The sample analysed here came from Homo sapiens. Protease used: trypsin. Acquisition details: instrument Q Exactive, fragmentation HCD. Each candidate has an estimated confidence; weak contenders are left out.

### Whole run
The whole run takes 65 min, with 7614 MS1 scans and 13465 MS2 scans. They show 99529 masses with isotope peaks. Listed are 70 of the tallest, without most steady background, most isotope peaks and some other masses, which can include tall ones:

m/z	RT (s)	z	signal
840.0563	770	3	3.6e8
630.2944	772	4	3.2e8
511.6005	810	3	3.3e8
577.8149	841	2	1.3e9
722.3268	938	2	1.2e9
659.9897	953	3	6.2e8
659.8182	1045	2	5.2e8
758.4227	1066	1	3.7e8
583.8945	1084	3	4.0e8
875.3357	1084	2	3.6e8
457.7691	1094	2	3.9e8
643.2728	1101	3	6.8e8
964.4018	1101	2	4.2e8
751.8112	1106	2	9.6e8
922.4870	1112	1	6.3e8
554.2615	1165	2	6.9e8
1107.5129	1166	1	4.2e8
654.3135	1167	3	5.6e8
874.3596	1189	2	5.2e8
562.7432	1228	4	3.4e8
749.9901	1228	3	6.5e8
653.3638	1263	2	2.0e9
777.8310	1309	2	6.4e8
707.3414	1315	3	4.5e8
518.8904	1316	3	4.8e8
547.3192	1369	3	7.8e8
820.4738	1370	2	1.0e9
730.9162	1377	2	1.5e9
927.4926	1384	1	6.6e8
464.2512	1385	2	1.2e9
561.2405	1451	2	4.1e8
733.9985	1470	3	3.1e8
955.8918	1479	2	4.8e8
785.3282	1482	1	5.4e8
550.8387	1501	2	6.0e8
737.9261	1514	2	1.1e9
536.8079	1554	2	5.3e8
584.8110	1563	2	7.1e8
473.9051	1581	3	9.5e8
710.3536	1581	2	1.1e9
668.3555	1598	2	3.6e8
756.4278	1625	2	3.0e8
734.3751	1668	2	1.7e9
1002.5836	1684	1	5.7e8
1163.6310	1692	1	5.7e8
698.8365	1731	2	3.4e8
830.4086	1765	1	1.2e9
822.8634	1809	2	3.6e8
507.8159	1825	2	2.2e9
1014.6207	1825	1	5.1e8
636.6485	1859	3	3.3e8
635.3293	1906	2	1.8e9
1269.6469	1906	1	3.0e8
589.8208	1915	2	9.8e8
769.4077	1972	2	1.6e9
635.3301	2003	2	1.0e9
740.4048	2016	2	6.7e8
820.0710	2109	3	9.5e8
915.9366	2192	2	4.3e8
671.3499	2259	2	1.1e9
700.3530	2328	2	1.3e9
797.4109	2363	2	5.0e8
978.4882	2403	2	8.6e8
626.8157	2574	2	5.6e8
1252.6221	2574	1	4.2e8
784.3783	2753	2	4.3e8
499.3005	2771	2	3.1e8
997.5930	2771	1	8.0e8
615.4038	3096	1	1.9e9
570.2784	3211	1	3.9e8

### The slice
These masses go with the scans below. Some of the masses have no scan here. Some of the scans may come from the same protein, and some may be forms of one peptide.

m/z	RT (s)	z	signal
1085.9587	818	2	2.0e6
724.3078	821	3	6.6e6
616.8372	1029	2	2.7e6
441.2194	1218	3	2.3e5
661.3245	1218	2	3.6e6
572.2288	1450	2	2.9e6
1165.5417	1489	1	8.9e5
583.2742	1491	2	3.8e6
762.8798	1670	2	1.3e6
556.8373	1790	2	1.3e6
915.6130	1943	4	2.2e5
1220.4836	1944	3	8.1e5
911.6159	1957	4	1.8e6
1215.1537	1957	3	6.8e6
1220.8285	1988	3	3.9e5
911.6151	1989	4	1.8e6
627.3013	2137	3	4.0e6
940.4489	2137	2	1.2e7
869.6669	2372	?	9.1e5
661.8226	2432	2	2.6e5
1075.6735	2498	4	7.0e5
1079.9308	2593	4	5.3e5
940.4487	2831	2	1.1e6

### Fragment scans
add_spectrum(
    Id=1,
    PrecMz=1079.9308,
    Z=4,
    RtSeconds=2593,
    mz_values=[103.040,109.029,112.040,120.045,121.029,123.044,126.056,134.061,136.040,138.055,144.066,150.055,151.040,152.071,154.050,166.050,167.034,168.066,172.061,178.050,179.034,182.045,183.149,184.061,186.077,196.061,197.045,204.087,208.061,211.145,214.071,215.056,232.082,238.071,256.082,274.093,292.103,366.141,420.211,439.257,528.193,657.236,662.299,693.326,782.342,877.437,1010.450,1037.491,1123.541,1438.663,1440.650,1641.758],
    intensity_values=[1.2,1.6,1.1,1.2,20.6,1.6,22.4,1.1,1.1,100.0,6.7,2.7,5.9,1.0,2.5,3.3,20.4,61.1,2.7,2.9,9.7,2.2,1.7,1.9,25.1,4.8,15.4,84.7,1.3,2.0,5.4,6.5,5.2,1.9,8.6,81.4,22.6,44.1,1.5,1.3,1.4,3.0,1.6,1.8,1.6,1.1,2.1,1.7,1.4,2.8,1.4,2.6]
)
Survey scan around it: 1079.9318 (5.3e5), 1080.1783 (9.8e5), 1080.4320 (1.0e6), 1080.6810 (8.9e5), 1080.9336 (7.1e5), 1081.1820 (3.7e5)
Fragment assignments: 138.055 = HexNAc fragment oxonium | 204.087 = HexNAc oxonium | 274.093 = NeuAc-H2O oxonium | 168.066 = HexNAc-2H2O oxonium | 366.141 = HexHexNAc oxonium | 186.077 = HexNAc-H2O oxonium | 292.103 = NeuAc oxonium | 144.066 = HexNAc fragment oxonium | 657.236 = HexHexNAcNeuAc oxonium | 1438.663 = Y0 | 1641.758 = Y1 | 693.326 = y6 | 1037.491 = y9 | 420.211 = y4 | 528.193 = Hex2HexNAc oxonium | 877.437 = y8
Top hit: NSSLC[Carbamidomethyl]ALC[Carbamidomethyl]IGSEK plus an N-glycan near 2878 Da; its composition is open
Posterior probability: 0.90

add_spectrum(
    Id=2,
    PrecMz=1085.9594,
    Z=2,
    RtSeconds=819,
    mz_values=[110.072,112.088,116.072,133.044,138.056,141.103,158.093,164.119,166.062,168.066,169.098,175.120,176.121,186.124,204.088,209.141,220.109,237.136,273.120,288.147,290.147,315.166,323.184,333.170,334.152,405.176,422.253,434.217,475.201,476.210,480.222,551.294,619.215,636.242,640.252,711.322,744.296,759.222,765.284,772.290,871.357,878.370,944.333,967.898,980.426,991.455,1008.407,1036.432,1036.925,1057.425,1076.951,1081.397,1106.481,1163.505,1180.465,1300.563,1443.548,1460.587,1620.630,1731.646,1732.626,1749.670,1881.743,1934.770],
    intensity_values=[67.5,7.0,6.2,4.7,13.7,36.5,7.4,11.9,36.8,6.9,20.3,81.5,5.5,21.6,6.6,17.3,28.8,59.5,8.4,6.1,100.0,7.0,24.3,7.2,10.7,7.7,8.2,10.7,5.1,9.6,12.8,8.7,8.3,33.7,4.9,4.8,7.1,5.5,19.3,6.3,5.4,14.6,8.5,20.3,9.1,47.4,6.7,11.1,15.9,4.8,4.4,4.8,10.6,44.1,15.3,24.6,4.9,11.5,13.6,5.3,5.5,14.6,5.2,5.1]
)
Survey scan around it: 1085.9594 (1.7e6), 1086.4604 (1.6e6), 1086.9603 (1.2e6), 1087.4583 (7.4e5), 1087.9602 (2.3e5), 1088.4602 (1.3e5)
Fragment assignments: 290.147 = y2 | 175.120 = y1 | 110.072 = immonium H | 237.136 = b2 | 991.455 = y8 | 1163.505 = y10 | 636.242 = y5 | 1300.563 = y11 | 323.184 = internal-HK[Carbamidomethyl] | 967.898 = y15^2 | 765.284 = y6 | 209.141 = a2 | 1036.925 = y16^2 M+1 | 1180.465 = b9 | 1749.670 = y14 | 878.370 = y7 | 1620.630 = y13 | 1460.587 = y12 | 1036.432 = y16^2 | 1106.481 = y9 | 476.210 = y4 | 980.426 = a7 | 551.294 = b4 | 273.120 = y2-NH3 | 619.215 = y5-NH3 | 422.253 = b3 | 405.176 = y3 | 158.093 = y1-NH3 | 112.088 = immonium R-NH3 | 315.166 = internal-K[Carbamidomethyl]E | 1008.407 = b7 | 1732.626 = y14-NH3 | 871.357 = b6 | 1731.646 = y14-H2O | 475.201 = internal-K[Carbamidomethyl]EC[Carbamidomethyl] | 1934.770 = y15 | 711.322 = b5 | 133.044 = immonium C(cam) | 1076.951 = p-H2O^2
Top hit: VHK[Carbamidomethyl]EC[Carbamidomethyl]C[Carbamidomethyl]HGDLLEC[Carbamidomethyl]ADDR
Posterior probability: 0.90

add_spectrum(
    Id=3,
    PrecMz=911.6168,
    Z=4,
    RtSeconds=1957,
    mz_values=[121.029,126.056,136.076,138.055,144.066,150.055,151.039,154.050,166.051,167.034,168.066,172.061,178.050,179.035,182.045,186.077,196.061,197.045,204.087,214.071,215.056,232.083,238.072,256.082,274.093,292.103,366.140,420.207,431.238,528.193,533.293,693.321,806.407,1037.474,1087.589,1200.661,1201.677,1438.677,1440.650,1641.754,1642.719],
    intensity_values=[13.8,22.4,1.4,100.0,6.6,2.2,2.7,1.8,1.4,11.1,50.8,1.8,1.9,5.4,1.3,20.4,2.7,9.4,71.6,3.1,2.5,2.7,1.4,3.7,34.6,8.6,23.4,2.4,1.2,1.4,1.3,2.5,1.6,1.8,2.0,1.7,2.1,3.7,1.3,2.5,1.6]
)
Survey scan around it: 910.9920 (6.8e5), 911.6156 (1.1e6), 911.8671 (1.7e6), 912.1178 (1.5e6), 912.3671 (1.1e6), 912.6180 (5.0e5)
Fragment assignments: 138.055 = HexNAc fragment oxonium | 204.087 = HexNAc oxonium | 168.066 = HexNAc-2H2O oxonium | 274.093 = NeuAc-H2O oxonium | 366.140 = HexHexNAc oxonium | 186.077 = HexNAc-H2O oxonium | 292.103 = NeuAc oxonium | 144.066 = HexNAc fragment oxonium | 1438.677 = Y0 | 1641.754 = Y1 | 693.321 = y6 | 420.207 = y4 | 1037.474 = y9 | 806.407 = y7 | 528.193 = Hex2HexNAc oxonium | 533.293 = y5
Top hit: N[Glycan:HexNAc4Hex5NeuAc2]SSLC[Carbamidomethyl]ALC[Carbamidomethyl]IGSEK
Posterior probability: 0.90

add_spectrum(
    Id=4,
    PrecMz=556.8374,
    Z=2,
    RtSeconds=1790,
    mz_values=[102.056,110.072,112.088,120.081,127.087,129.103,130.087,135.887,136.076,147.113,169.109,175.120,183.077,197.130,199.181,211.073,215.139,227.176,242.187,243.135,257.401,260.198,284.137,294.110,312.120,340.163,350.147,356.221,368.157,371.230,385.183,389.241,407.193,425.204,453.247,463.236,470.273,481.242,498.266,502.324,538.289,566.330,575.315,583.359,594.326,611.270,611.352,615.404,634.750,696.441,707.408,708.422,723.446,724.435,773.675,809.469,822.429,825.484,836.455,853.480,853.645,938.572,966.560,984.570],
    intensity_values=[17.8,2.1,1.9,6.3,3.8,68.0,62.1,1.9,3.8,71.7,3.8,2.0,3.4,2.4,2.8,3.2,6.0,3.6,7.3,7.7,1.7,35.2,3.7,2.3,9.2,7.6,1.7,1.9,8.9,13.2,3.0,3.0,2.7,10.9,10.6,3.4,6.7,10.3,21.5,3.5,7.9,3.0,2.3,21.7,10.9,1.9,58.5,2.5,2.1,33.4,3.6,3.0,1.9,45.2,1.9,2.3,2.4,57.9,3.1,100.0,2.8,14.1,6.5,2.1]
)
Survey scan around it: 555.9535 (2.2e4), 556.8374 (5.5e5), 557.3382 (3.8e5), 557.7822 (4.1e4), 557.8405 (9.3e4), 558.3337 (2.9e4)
Fragment assignments: 853.480 = b8 | 147.113 = y1 | 129.103 = y1-H2O | 130.087 = y1-NH3 | 611.352 = b6 | 825.484 = a8 | 724.435 = b7 | 260.198 = y2 | 696.441 = a7 | 583.359 = a6 | 102.056 = immonium E | 938.572 = a9 | 371.230 = y3-H2O | 594.326 = b6-NH3 | 243.135 = internal-LE | 242.187 = y2-H2O | 966.560 = b9 | 215.139 = internal-LE-CO | 707.408 = b7-NH3 | 502.324 = y4 | 836.455 = b8-NH3 | 389.241 = y3 | 197.130 = internal-VP | 984.570 = y9 | 356.221 = internal-LEL
Top hit: KAVPQSLELK
Posterior probability: 0.99
Protein: Primary cilium assembly protein FAM149B1 (FAM149B1, Q96BN6)

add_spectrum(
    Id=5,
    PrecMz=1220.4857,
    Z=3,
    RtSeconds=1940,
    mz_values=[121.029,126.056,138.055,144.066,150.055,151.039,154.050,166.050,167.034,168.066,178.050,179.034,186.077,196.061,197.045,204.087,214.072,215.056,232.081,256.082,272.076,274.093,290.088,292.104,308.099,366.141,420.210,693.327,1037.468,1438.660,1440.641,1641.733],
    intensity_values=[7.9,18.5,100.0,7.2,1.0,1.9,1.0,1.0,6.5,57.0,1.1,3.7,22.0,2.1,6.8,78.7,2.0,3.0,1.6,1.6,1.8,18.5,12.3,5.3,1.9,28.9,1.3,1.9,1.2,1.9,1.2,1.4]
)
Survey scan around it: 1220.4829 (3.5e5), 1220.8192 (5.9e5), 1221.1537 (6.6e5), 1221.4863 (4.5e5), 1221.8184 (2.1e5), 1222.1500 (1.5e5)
Fragment assignments: 138.055 = HexNAc fragment oxonium | 204.087 = HexNAc oxonium | 168.066 = HexNAc-2H2O oxonium | 366.141 = HexHexNAc oxonium | 186.077 = HexNAc-H2O oxonium | 274.093 = NeuAc-H2O oxonium | 290.088 = NeuGc-H2O oxonium | 144.066 = HexNAc fragment oxonium | 292.104 = NeuAc oxonium | 1438.660 = Y0 | 308.099 = NeuGc oxonium | 693.327 = y6 | 1641.733 = Y1 | 420.210 = y4 | 1037.468 = y9
Top hit: N[Glycan:HexNAc4Hex5NeuAc1NeuGc1]SSLC[Carbamidomethyl]ALC[Carbamidomethyl]IGSEK
Posterior probability: 0.90

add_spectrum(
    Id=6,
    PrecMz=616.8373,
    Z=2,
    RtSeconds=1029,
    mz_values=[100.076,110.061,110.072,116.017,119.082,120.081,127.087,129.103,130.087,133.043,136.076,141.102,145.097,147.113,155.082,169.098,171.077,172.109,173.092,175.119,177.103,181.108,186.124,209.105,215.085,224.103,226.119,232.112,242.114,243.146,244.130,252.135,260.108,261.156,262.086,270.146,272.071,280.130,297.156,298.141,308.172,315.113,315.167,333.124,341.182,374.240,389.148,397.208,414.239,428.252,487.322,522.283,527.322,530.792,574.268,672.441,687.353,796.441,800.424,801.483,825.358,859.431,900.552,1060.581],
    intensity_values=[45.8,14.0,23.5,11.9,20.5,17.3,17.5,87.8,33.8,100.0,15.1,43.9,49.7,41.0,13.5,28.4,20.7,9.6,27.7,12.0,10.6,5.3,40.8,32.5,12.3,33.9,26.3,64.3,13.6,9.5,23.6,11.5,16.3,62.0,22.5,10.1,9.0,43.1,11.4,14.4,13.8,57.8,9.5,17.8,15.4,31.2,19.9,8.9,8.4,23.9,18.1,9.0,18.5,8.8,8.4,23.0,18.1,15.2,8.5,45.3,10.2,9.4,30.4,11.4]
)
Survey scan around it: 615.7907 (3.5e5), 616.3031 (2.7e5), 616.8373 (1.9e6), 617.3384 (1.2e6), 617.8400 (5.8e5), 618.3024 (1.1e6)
Fragment assignments: 133.043 = immonium C(cam) | 129.103 = y1-H2O | 261.156 = y2 | 315.113 = b3-H2O | 145.097 = a2 | 801.483 = y6 | 147.113 = y1 | 130.087 = y1-NH3 | 374.240 = y3 | 900.552 = y7 | 173.092 = b2 | 428.252 = internal-EK[Carbamidomethyl]I | 244.130 = y2-NH3 | 672.441 = y5 | 389.148 = internal-C[Carbamidomethyl]VE | 527.322 = internal-VEK[Carbamidomethyl]I | 487.322 = y4 | 333.124 = b3 | 155.082 = b2-H2O | 1060.581 = y8 | 243.146 = y2-H2O | 859.431 = b7 | 522.283 = y8-NH3^2 | 530.792 = y8^2 | 574.268 = internal-C[Carbamidomethyl]VEK[Carbamidomethyl]
Top hit: ATC[Carbamidomethyl]VEK[Carbamidomethyl]ILNK
Posterior probability: 0.75

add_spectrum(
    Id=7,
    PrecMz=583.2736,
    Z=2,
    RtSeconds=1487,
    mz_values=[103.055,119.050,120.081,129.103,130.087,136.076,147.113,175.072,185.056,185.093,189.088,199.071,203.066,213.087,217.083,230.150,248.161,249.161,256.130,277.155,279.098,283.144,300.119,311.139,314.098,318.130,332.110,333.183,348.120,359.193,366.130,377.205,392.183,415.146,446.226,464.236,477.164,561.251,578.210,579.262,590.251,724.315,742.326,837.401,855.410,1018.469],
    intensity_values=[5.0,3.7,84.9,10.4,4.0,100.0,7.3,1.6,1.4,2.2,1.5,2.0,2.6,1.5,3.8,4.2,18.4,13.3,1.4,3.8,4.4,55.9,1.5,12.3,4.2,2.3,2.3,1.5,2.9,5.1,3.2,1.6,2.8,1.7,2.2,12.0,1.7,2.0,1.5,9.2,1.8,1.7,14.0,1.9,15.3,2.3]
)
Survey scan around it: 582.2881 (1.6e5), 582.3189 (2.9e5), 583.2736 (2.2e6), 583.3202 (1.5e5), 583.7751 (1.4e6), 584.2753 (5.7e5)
Fragment assignments: 136.076 = immonium Y | 120.081 = immonium F | 283.144 = a2 | 248.161 = y2 | 855.410 = y7 | 742.326 = y6 | 249.161 = internal-YL-CO | 311.139 = b2 | 464.236 = y4 | 129.103 = y1-H2O | 579.262 = y5 | 147.113 = y1 | 359.193 = y3-H2O | 279.098 = internal-YD | 230.150 = y2-H2O | 314.098 = internal-DSE-H2O | 130.087 = y1-NH3 | 277.155 = internal-YL | 217.083 = internal-SE | 366.130 = internal-YDS | 348.120 = internal-YDS-H2O | 392.183 = internal-LYD | 203.066 = internal-DS | 332.110 = internal-DSE | 1018.469 = y8 | 318.130 = internal-SET | 446.226 = y4-H2O | 199.071 = internal-SE-H2O | 561.251 = y5-H2O | 837.401 = y7-H2O | 724.315 = y6-H2O | 377.205 = y3 | 175.072 = internal-DS-CO | 189.088 = internal-SE-CO | 300.119 = internal-SET-H2O | 185.056 = internal-DS-H2O
Top hit: FYLYDSETK
Posterior probability: 0.99
Protein: Matrilysin (MMP7, P09237)

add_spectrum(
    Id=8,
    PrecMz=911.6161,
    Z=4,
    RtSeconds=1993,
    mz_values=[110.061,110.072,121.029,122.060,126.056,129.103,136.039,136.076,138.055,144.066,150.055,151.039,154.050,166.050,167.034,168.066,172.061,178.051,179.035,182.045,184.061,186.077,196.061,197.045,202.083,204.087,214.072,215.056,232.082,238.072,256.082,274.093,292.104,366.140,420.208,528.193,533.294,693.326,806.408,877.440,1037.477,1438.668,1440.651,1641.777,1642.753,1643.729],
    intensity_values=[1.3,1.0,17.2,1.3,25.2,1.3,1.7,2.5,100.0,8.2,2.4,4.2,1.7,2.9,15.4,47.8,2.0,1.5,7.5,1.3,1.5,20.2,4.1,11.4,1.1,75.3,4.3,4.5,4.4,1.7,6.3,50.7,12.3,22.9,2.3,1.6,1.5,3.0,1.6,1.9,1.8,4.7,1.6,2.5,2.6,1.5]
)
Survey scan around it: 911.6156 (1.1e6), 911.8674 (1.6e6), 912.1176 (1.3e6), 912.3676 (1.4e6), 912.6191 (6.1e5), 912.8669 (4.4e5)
Fragment assignments: nothing assigned
Top hit: no peptide assigned

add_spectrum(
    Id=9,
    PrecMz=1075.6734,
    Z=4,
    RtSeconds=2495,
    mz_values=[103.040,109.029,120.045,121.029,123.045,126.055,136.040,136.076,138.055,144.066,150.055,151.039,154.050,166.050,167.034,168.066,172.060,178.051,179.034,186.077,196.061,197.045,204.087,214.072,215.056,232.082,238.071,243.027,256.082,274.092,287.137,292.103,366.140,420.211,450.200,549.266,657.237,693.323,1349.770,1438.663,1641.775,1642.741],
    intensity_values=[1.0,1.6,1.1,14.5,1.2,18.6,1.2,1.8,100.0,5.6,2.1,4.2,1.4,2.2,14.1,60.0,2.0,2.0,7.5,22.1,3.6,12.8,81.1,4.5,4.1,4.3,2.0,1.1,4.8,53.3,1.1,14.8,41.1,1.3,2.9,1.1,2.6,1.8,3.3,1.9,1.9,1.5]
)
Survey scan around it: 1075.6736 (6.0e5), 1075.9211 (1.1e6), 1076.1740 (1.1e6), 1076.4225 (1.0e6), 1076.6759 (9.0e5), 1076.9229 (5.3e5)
Fragment assignments: nothing assigned
Top hit: unassigned

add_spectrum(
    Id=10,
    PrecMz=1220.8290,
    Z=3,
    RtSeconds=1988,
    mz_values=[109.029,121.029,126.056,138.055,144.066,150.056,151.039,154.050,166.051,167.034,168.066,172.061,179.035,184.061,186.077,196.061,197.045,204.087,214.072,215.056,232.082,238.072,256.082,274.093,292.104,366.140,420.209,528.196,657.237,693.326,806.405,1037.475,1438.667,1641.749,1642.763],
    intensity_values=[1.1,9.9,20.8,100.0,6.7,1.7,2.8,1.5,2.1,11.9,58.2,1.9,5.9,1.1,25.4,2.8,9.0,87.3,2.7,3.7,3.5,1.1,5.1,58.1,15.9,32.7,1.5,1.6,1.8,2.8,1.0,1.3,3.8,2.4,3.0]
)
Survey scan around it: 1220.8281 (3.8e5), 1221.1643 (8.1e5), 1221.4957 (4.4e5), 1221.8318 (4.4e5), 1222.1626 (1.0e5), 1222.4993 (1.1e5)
Fragment assignments: 138.055 = HexNAc fragment oxonium | 204.087 = HexNAc oxonium | 168.066 = HexNAc-2H2O oxonium | 274.093 = NeuAc-H2O oxonium | 366.140 = HexHexNAc oxonium | 186.077 = HexNAc-H2O oxonium | 292.104 = NeuAc oxonium | 144.066 = HexNAc fragment oxonium | 1438.667 = Y0 | 1642.763 = Y1 M+1 | 693.326 = y6 | 1641.749 = Y1 | 657.237 = HexHexNAcNeuAc oxonium | 528.196 = Hex2HexNAc oxonium | 420.209 = y4 | 1037.475 = y9 | 806.405 = y7
Top hit: NSSLC[Carbamidomethyl]ALC[Carbamidomethyl]IGSEK carrying about 2222 Da of N-glycan of unsettled composition
Posterior probability: 0.90

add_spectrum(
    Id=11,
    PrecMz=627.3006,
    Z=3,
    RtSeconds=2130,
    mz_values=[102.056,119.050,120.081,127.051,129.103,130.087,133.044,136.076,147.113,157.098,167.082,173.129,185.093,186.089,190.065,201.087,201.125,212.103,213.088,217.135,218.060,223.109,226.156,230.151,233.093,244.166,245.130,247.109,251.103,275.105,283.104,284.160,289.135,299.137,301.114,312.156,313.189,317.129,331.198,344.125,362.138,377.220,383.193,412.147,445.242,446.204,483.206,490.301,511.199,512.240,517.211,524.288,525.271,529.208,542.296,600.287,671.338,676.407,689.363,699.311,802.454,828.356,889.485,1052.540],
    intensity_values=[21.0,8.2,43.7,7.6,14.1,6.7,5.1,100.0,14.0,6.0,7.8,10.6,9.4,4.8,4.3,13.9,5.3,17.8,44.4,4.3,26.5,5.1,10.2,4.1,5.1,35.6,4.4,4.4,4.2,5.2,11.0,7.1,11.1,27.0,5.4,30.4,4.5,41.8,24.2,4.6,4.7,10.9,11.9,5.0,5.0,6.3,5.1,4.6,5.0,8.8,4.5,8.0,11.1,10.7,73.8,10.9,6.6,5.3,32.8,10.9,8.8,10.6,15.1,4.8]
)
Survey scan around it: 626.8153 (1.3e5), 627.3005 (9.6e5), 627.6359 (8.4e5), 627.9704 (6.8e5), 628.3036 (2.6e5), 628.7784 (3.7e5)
Fragment assignments: 136.076 = immonium Y | 542.296 = y5 | 213.088 = internal-PD | 120.081 = immonium F | 317.129 = b3 | 244.166 = y2 | 689.363 = y6 | 312.156 = internal-VPD | 299.137 = internal-PNS | 218.060 = b2 | 331.198 = y3 | 102.056 = immonium E | 212.103 = internal-PN | 889.485 = y8 | 129.103 = y1-H2O | 147.113 = y1 | 201.087 = internal-AE | 383.193 = internal-PDVA | 289.135 = a3 | 525.271 = y5-NH3 | 699.311 = b7 | 529.208 = b5 | 828.356 = b8 | 173.129 = internal-SL-CO | 226.156 = y2-H2O | 185.093 = internal-SP | 802.454 = y7 | 512.240 = internal-PDVAE | 524.288 = y5-H2O | 167.082 = internal-SP-H2O | 130.087 = y1-NH3 | 446.204 = internal-FPNS | 157.098 = y3-H2O^2 | 201.125 = internal-SL | 223.109 = internal-YS-CO | 233.093 = internal-YS-H2O | 133.044 = a1 | 511.199 = b5-H2O | 445.242 = y4 | 1052.540 = y9 | 313.189 = y3-H2O | 245.130 = internal-FP | 190.065 = a2 | 217.135 = internal-FP-CO | 251.103 = internal-YS
Top hit: C[Carbamidomethyl]GVPDVAEYSLFPNSPK
Posterior probability: 0.99
Protein: Matrilysin (MMP7, P09237)

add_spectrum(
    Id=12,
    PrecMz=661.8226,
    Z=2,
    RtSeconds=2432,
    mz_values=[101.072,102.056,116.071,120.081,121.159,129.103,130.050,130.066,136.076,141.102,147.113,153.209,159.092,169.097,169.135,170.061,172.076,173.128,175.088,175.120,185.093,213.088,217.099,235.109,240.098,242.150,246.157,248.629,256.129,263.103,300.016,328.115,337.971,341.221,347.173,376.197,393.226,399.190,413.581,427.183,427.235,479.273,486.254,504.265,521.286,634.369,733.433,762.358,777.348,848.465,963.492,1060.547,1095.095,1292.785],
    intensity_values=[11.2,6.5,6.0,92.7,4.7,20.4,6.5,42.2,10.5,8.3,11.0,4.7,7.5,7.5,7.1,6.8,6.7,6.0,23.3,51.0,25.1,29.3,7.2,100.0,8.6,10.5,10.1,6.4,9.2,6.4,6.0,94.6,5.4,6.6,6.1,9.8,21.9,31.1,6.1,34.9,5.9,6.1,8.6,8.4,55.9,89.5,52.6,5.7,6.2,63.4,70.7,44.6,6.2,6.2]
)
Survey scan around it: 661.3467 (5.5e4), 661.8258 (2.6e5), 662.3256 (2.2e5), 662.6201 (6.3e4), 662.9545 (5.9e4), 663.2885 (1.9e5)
Fragment assignments: 235.109 = a2 | 328.115 = internal-PDD | 120.081 = immonium F | 634.369 = y5 | 963.492 = y8 | 848.465 = y7 | 521.286 = y4 | 733.433 = y6 | 175.120 = y1 | 1060.547 = y9 | 427.183 = internal-PDDV | 213.088 = internal-PD | 185.093 = internal-PD-CO | 393.226 = y3 | 101.072 = immonium Q | 242.150 = internal-IQ | 246.157 = y2 | 376.197 = y3-NH3 | 341.221 = internal-VIQ | 263.103 = b2 | 347.173 = internal-QFA
Top hit: DFPDDVIQFAR
Posterior probability: 0.99
Protein: Semaphorin-3B (SEMA3B, Q13214)

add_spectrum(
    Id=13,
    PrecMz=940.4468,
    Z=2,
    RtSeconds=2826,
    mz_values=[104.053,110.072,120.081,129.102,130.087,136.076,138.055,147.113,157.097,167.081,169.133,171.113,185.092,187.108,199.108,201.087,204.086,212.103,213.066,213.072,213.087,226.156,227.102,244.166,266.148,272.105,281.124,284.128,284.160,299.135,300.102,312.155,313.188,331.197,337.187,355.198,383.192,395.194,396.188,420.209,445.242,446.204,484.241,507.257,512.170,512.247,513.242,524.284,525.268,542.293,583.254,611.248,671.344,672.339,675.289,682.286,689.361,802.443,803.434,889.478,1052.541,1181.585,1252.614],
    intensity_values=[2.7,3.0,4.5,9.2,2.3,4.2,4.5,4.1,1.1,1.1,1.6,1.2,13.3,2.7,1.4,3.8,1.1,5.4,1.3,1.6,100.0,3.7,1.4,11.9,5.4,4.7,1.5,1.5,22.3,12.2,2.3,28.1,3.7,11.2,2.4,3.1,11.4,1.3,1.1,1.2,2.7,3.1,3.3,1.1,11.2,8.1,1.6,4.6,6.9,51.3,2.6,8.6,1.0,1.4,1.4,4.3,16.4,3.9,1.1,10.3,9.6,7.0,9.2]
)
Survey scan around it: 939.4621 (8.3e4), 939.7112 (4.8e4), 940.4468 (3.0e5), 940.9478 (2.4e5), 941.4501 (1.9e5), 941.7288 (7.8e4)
Same neutral mass as scan 11, at another charge, but 12 min later. The peaks in common include scan 11's y2, y3, y4, y5, y6, y7, y8 and y9.
Fragment assignments: 542.293 = y5 | 312.155 = internal-VPD | 689.361 = y6 | 299.135 = internal-PNS | 244.166 = y2 | 383.192 = internal-PDVA | 331.197 = y3 | 889.478 = y8 | 1052.541 = y9 | 129.102 = y1-H2O | 1252.614 = y11 | 1181.585 = y10 | 525.268 = y5-NH3 | 524.284 = y5-H2O | 120.081 = immonium F | 136.076 = immonium Y | 147.113 = y1 | 802.443 = y7 | 226.156 = y2-H2O | 313.188 = y3-H2O | 446.204 = internal-FPNS | 445.242 = y4 | 130.087 = y1-NH3 | 281.124 = internal-PNS-H2O | 672.339 = y6-NH3 | 396.188 = internal-PNSP | 671.344 = y6-H2O
Top hit: C[Carbamidomethyl]GVPDVAEYSLFPNSPK
Posterior probability: 0.99
Protein: Matrilysin (MMP7, P09237)

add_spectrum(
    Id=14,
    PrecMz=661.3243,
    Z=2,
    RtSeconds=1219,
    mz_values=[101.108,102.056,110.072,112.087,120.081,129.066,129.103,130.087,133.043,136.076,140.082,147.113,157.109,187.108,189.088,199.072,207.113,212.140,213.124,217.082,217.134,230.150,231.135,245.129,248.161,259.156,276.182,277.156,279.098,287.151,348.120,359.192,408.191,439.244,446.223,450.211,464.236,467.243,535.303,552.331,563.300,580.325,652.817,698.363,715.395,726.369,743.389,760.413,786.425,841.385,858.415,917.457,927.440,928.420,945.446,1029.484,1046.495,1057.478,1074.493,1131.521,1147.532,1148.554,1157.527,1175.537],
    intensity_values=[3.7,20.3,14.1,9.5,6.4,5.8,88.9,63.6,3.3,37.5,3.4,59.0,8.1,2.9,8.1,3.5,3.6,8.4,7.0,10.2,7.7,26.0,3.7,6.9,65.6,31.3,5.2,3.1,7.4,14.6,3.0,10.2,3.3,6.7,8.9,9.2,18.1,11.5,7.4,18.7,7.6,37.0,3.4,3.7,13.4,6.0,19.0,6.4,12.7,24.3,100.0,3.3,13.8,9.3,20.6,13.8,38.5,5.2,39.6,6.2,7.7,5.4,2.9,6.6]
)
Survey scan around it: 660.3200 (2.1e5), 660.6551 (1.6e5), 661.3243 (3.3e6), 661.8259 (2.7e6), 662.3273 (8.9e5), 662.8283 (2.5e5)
Compared with scan 7, the neutral mass is about 156.10 Da heavier. Recurring here: that scan's y1, y2 and y4. Moved by the same mass: scan 7's b2 to 467.243 (b3 here).
Fragment assignments: 858.415 = b6 | 129.103 = y1-H2O | 248.161 = y2 | 130.087 = y1-NH3 | 147.113 = y1 | 1074.493 = b8 | 1046.495 = a8 | 136.076 = immonium Y | 580.325 = b4 | 230.150 = y2-H2O | 841.385 = b6-NH3 | 945.446 = b7 | 102.056 = immonium E | 743.389 = b5 | 552.331 = a4 | 464.236 = y4 | 287.151 = b2-NH3 | 927.440 = b7-H2O | 715.395 = a5 | 467.243 = b3 | 359.192 = y3-H2O | 217.082 = internal-SE | 112.087 = immonium R-NH3 | 928.420 = b7-NH3 | 450.211 = b3-NH3 | 446.223 = y4-H2O | 189.088 = internal-SE-CO | 1147.532 = y9-H2O | 563.300 = b4-NH3 | 279.098 = internal-YD | 439.244 = a3 | 1175.537 = b9 | 120.081 = immonium F | 726.369 = b5-NH3 | 276.182 = a2 | 101.108 = immonium K | 231.135 = y2-NH3 | 199.072 = internal-SE-H2O | 652.817 = p-NH3^2 | 917.457 = a7 | 277.156 = internal-YL | 1157.527 = b9-H2O
Top hit: RFYLYDSETK
Posterior probability: 0.99
Protein: Matrilysin (MMP7, P09237)

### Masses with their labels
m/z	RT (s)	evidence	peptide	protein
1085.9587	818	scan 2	VHK[Carbamidomethyl]EC[Carbamidomethyl]C[Carbamidomethyl]HGDLLEC[Carbamidomethyl]ADDR	-
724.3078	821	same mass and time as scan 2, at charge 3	VHK[Carbamidomethyl]EC[Carbamidomethyl]C[Carbamidomethyl]HGDLLEC[Carbamidomethyl]ADDR	-
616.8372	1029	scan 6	ATC[Carbamidomethyl]VEK[Carbamidomethyl]ILNK (uncertain)	-
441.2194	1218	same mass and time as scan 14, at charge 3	RFYLYDSETK	MMP7
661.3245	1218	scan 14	RFYLYDSETK	MMP7
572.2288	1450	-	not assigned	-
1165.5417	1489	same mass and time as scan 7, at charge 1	FYLYDSETK	MMP7
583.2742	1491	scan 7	FYLYDSETK	MMP7
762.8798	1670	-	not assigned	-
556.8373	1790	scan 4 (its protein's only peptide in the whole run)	KAVPQSLELK	FAM149B1 (rests on one peptide)
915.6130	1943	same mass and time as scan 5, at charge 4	N[Glycan:HexNAc4Hex5NeuAc1NeuGc1]SSLC[Carbamidomethyl]ALC[Carbamidomethyl]IGSEK	-
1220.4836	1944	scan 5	N[Glycan:HexNAc4Hex5NeuAc1NeuGc1]SSLC[Carbamidomethyl]ALC[Carbamidomethyl]IGSEK	-
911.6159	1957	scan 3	N[Glycan:HexNAc4Hex5NeuAc2]SSLC[Carbamidomethyl]ALC[Carbamidomethyl]IGSEK	-
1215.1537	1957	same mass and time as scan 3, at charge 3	N[Glycan:HexNAc4Hex5NeuAc2]SSLC[Carbamidomethyl]ALC[Carbamidomethyl]IGSEK	-
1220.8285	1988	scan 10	NSSLC[Carbamidomethyl]ALC[Carbamidomethyl]IGSEK plus an N-glycan near 2222 Da; its composition is open	-
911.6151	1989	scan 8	not assigned	-
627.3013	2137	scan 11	C[Carbamidomethyl]GVPDVAEYSLFPNSPK	MMP7
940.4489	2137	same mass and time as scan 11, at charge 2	C[Carbamidomethyl]GVPDVAEYSLFPNSPK	MMP7
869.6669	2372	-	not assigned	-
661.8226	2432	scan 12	DFPDDVIQFAR	SEMA3B
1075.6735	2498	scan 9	not assigned	-
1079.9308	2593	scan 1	NSSLC[Carbamidomethyl]ALC[Carbamidomethyl]IGSEK with an N-glycan of about 2878 Da, composition not settled	-
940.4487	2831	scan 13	C[Carbamidomethyl]GVPDVAEYSLFPNSPK	MMP7

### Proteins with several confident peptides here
- Scans 7, 11, 13 and 14: 3 peptides of Matrilysin (MMP7, P09237). These scans cover residues 41-50 and 87-103 of its 267 residues.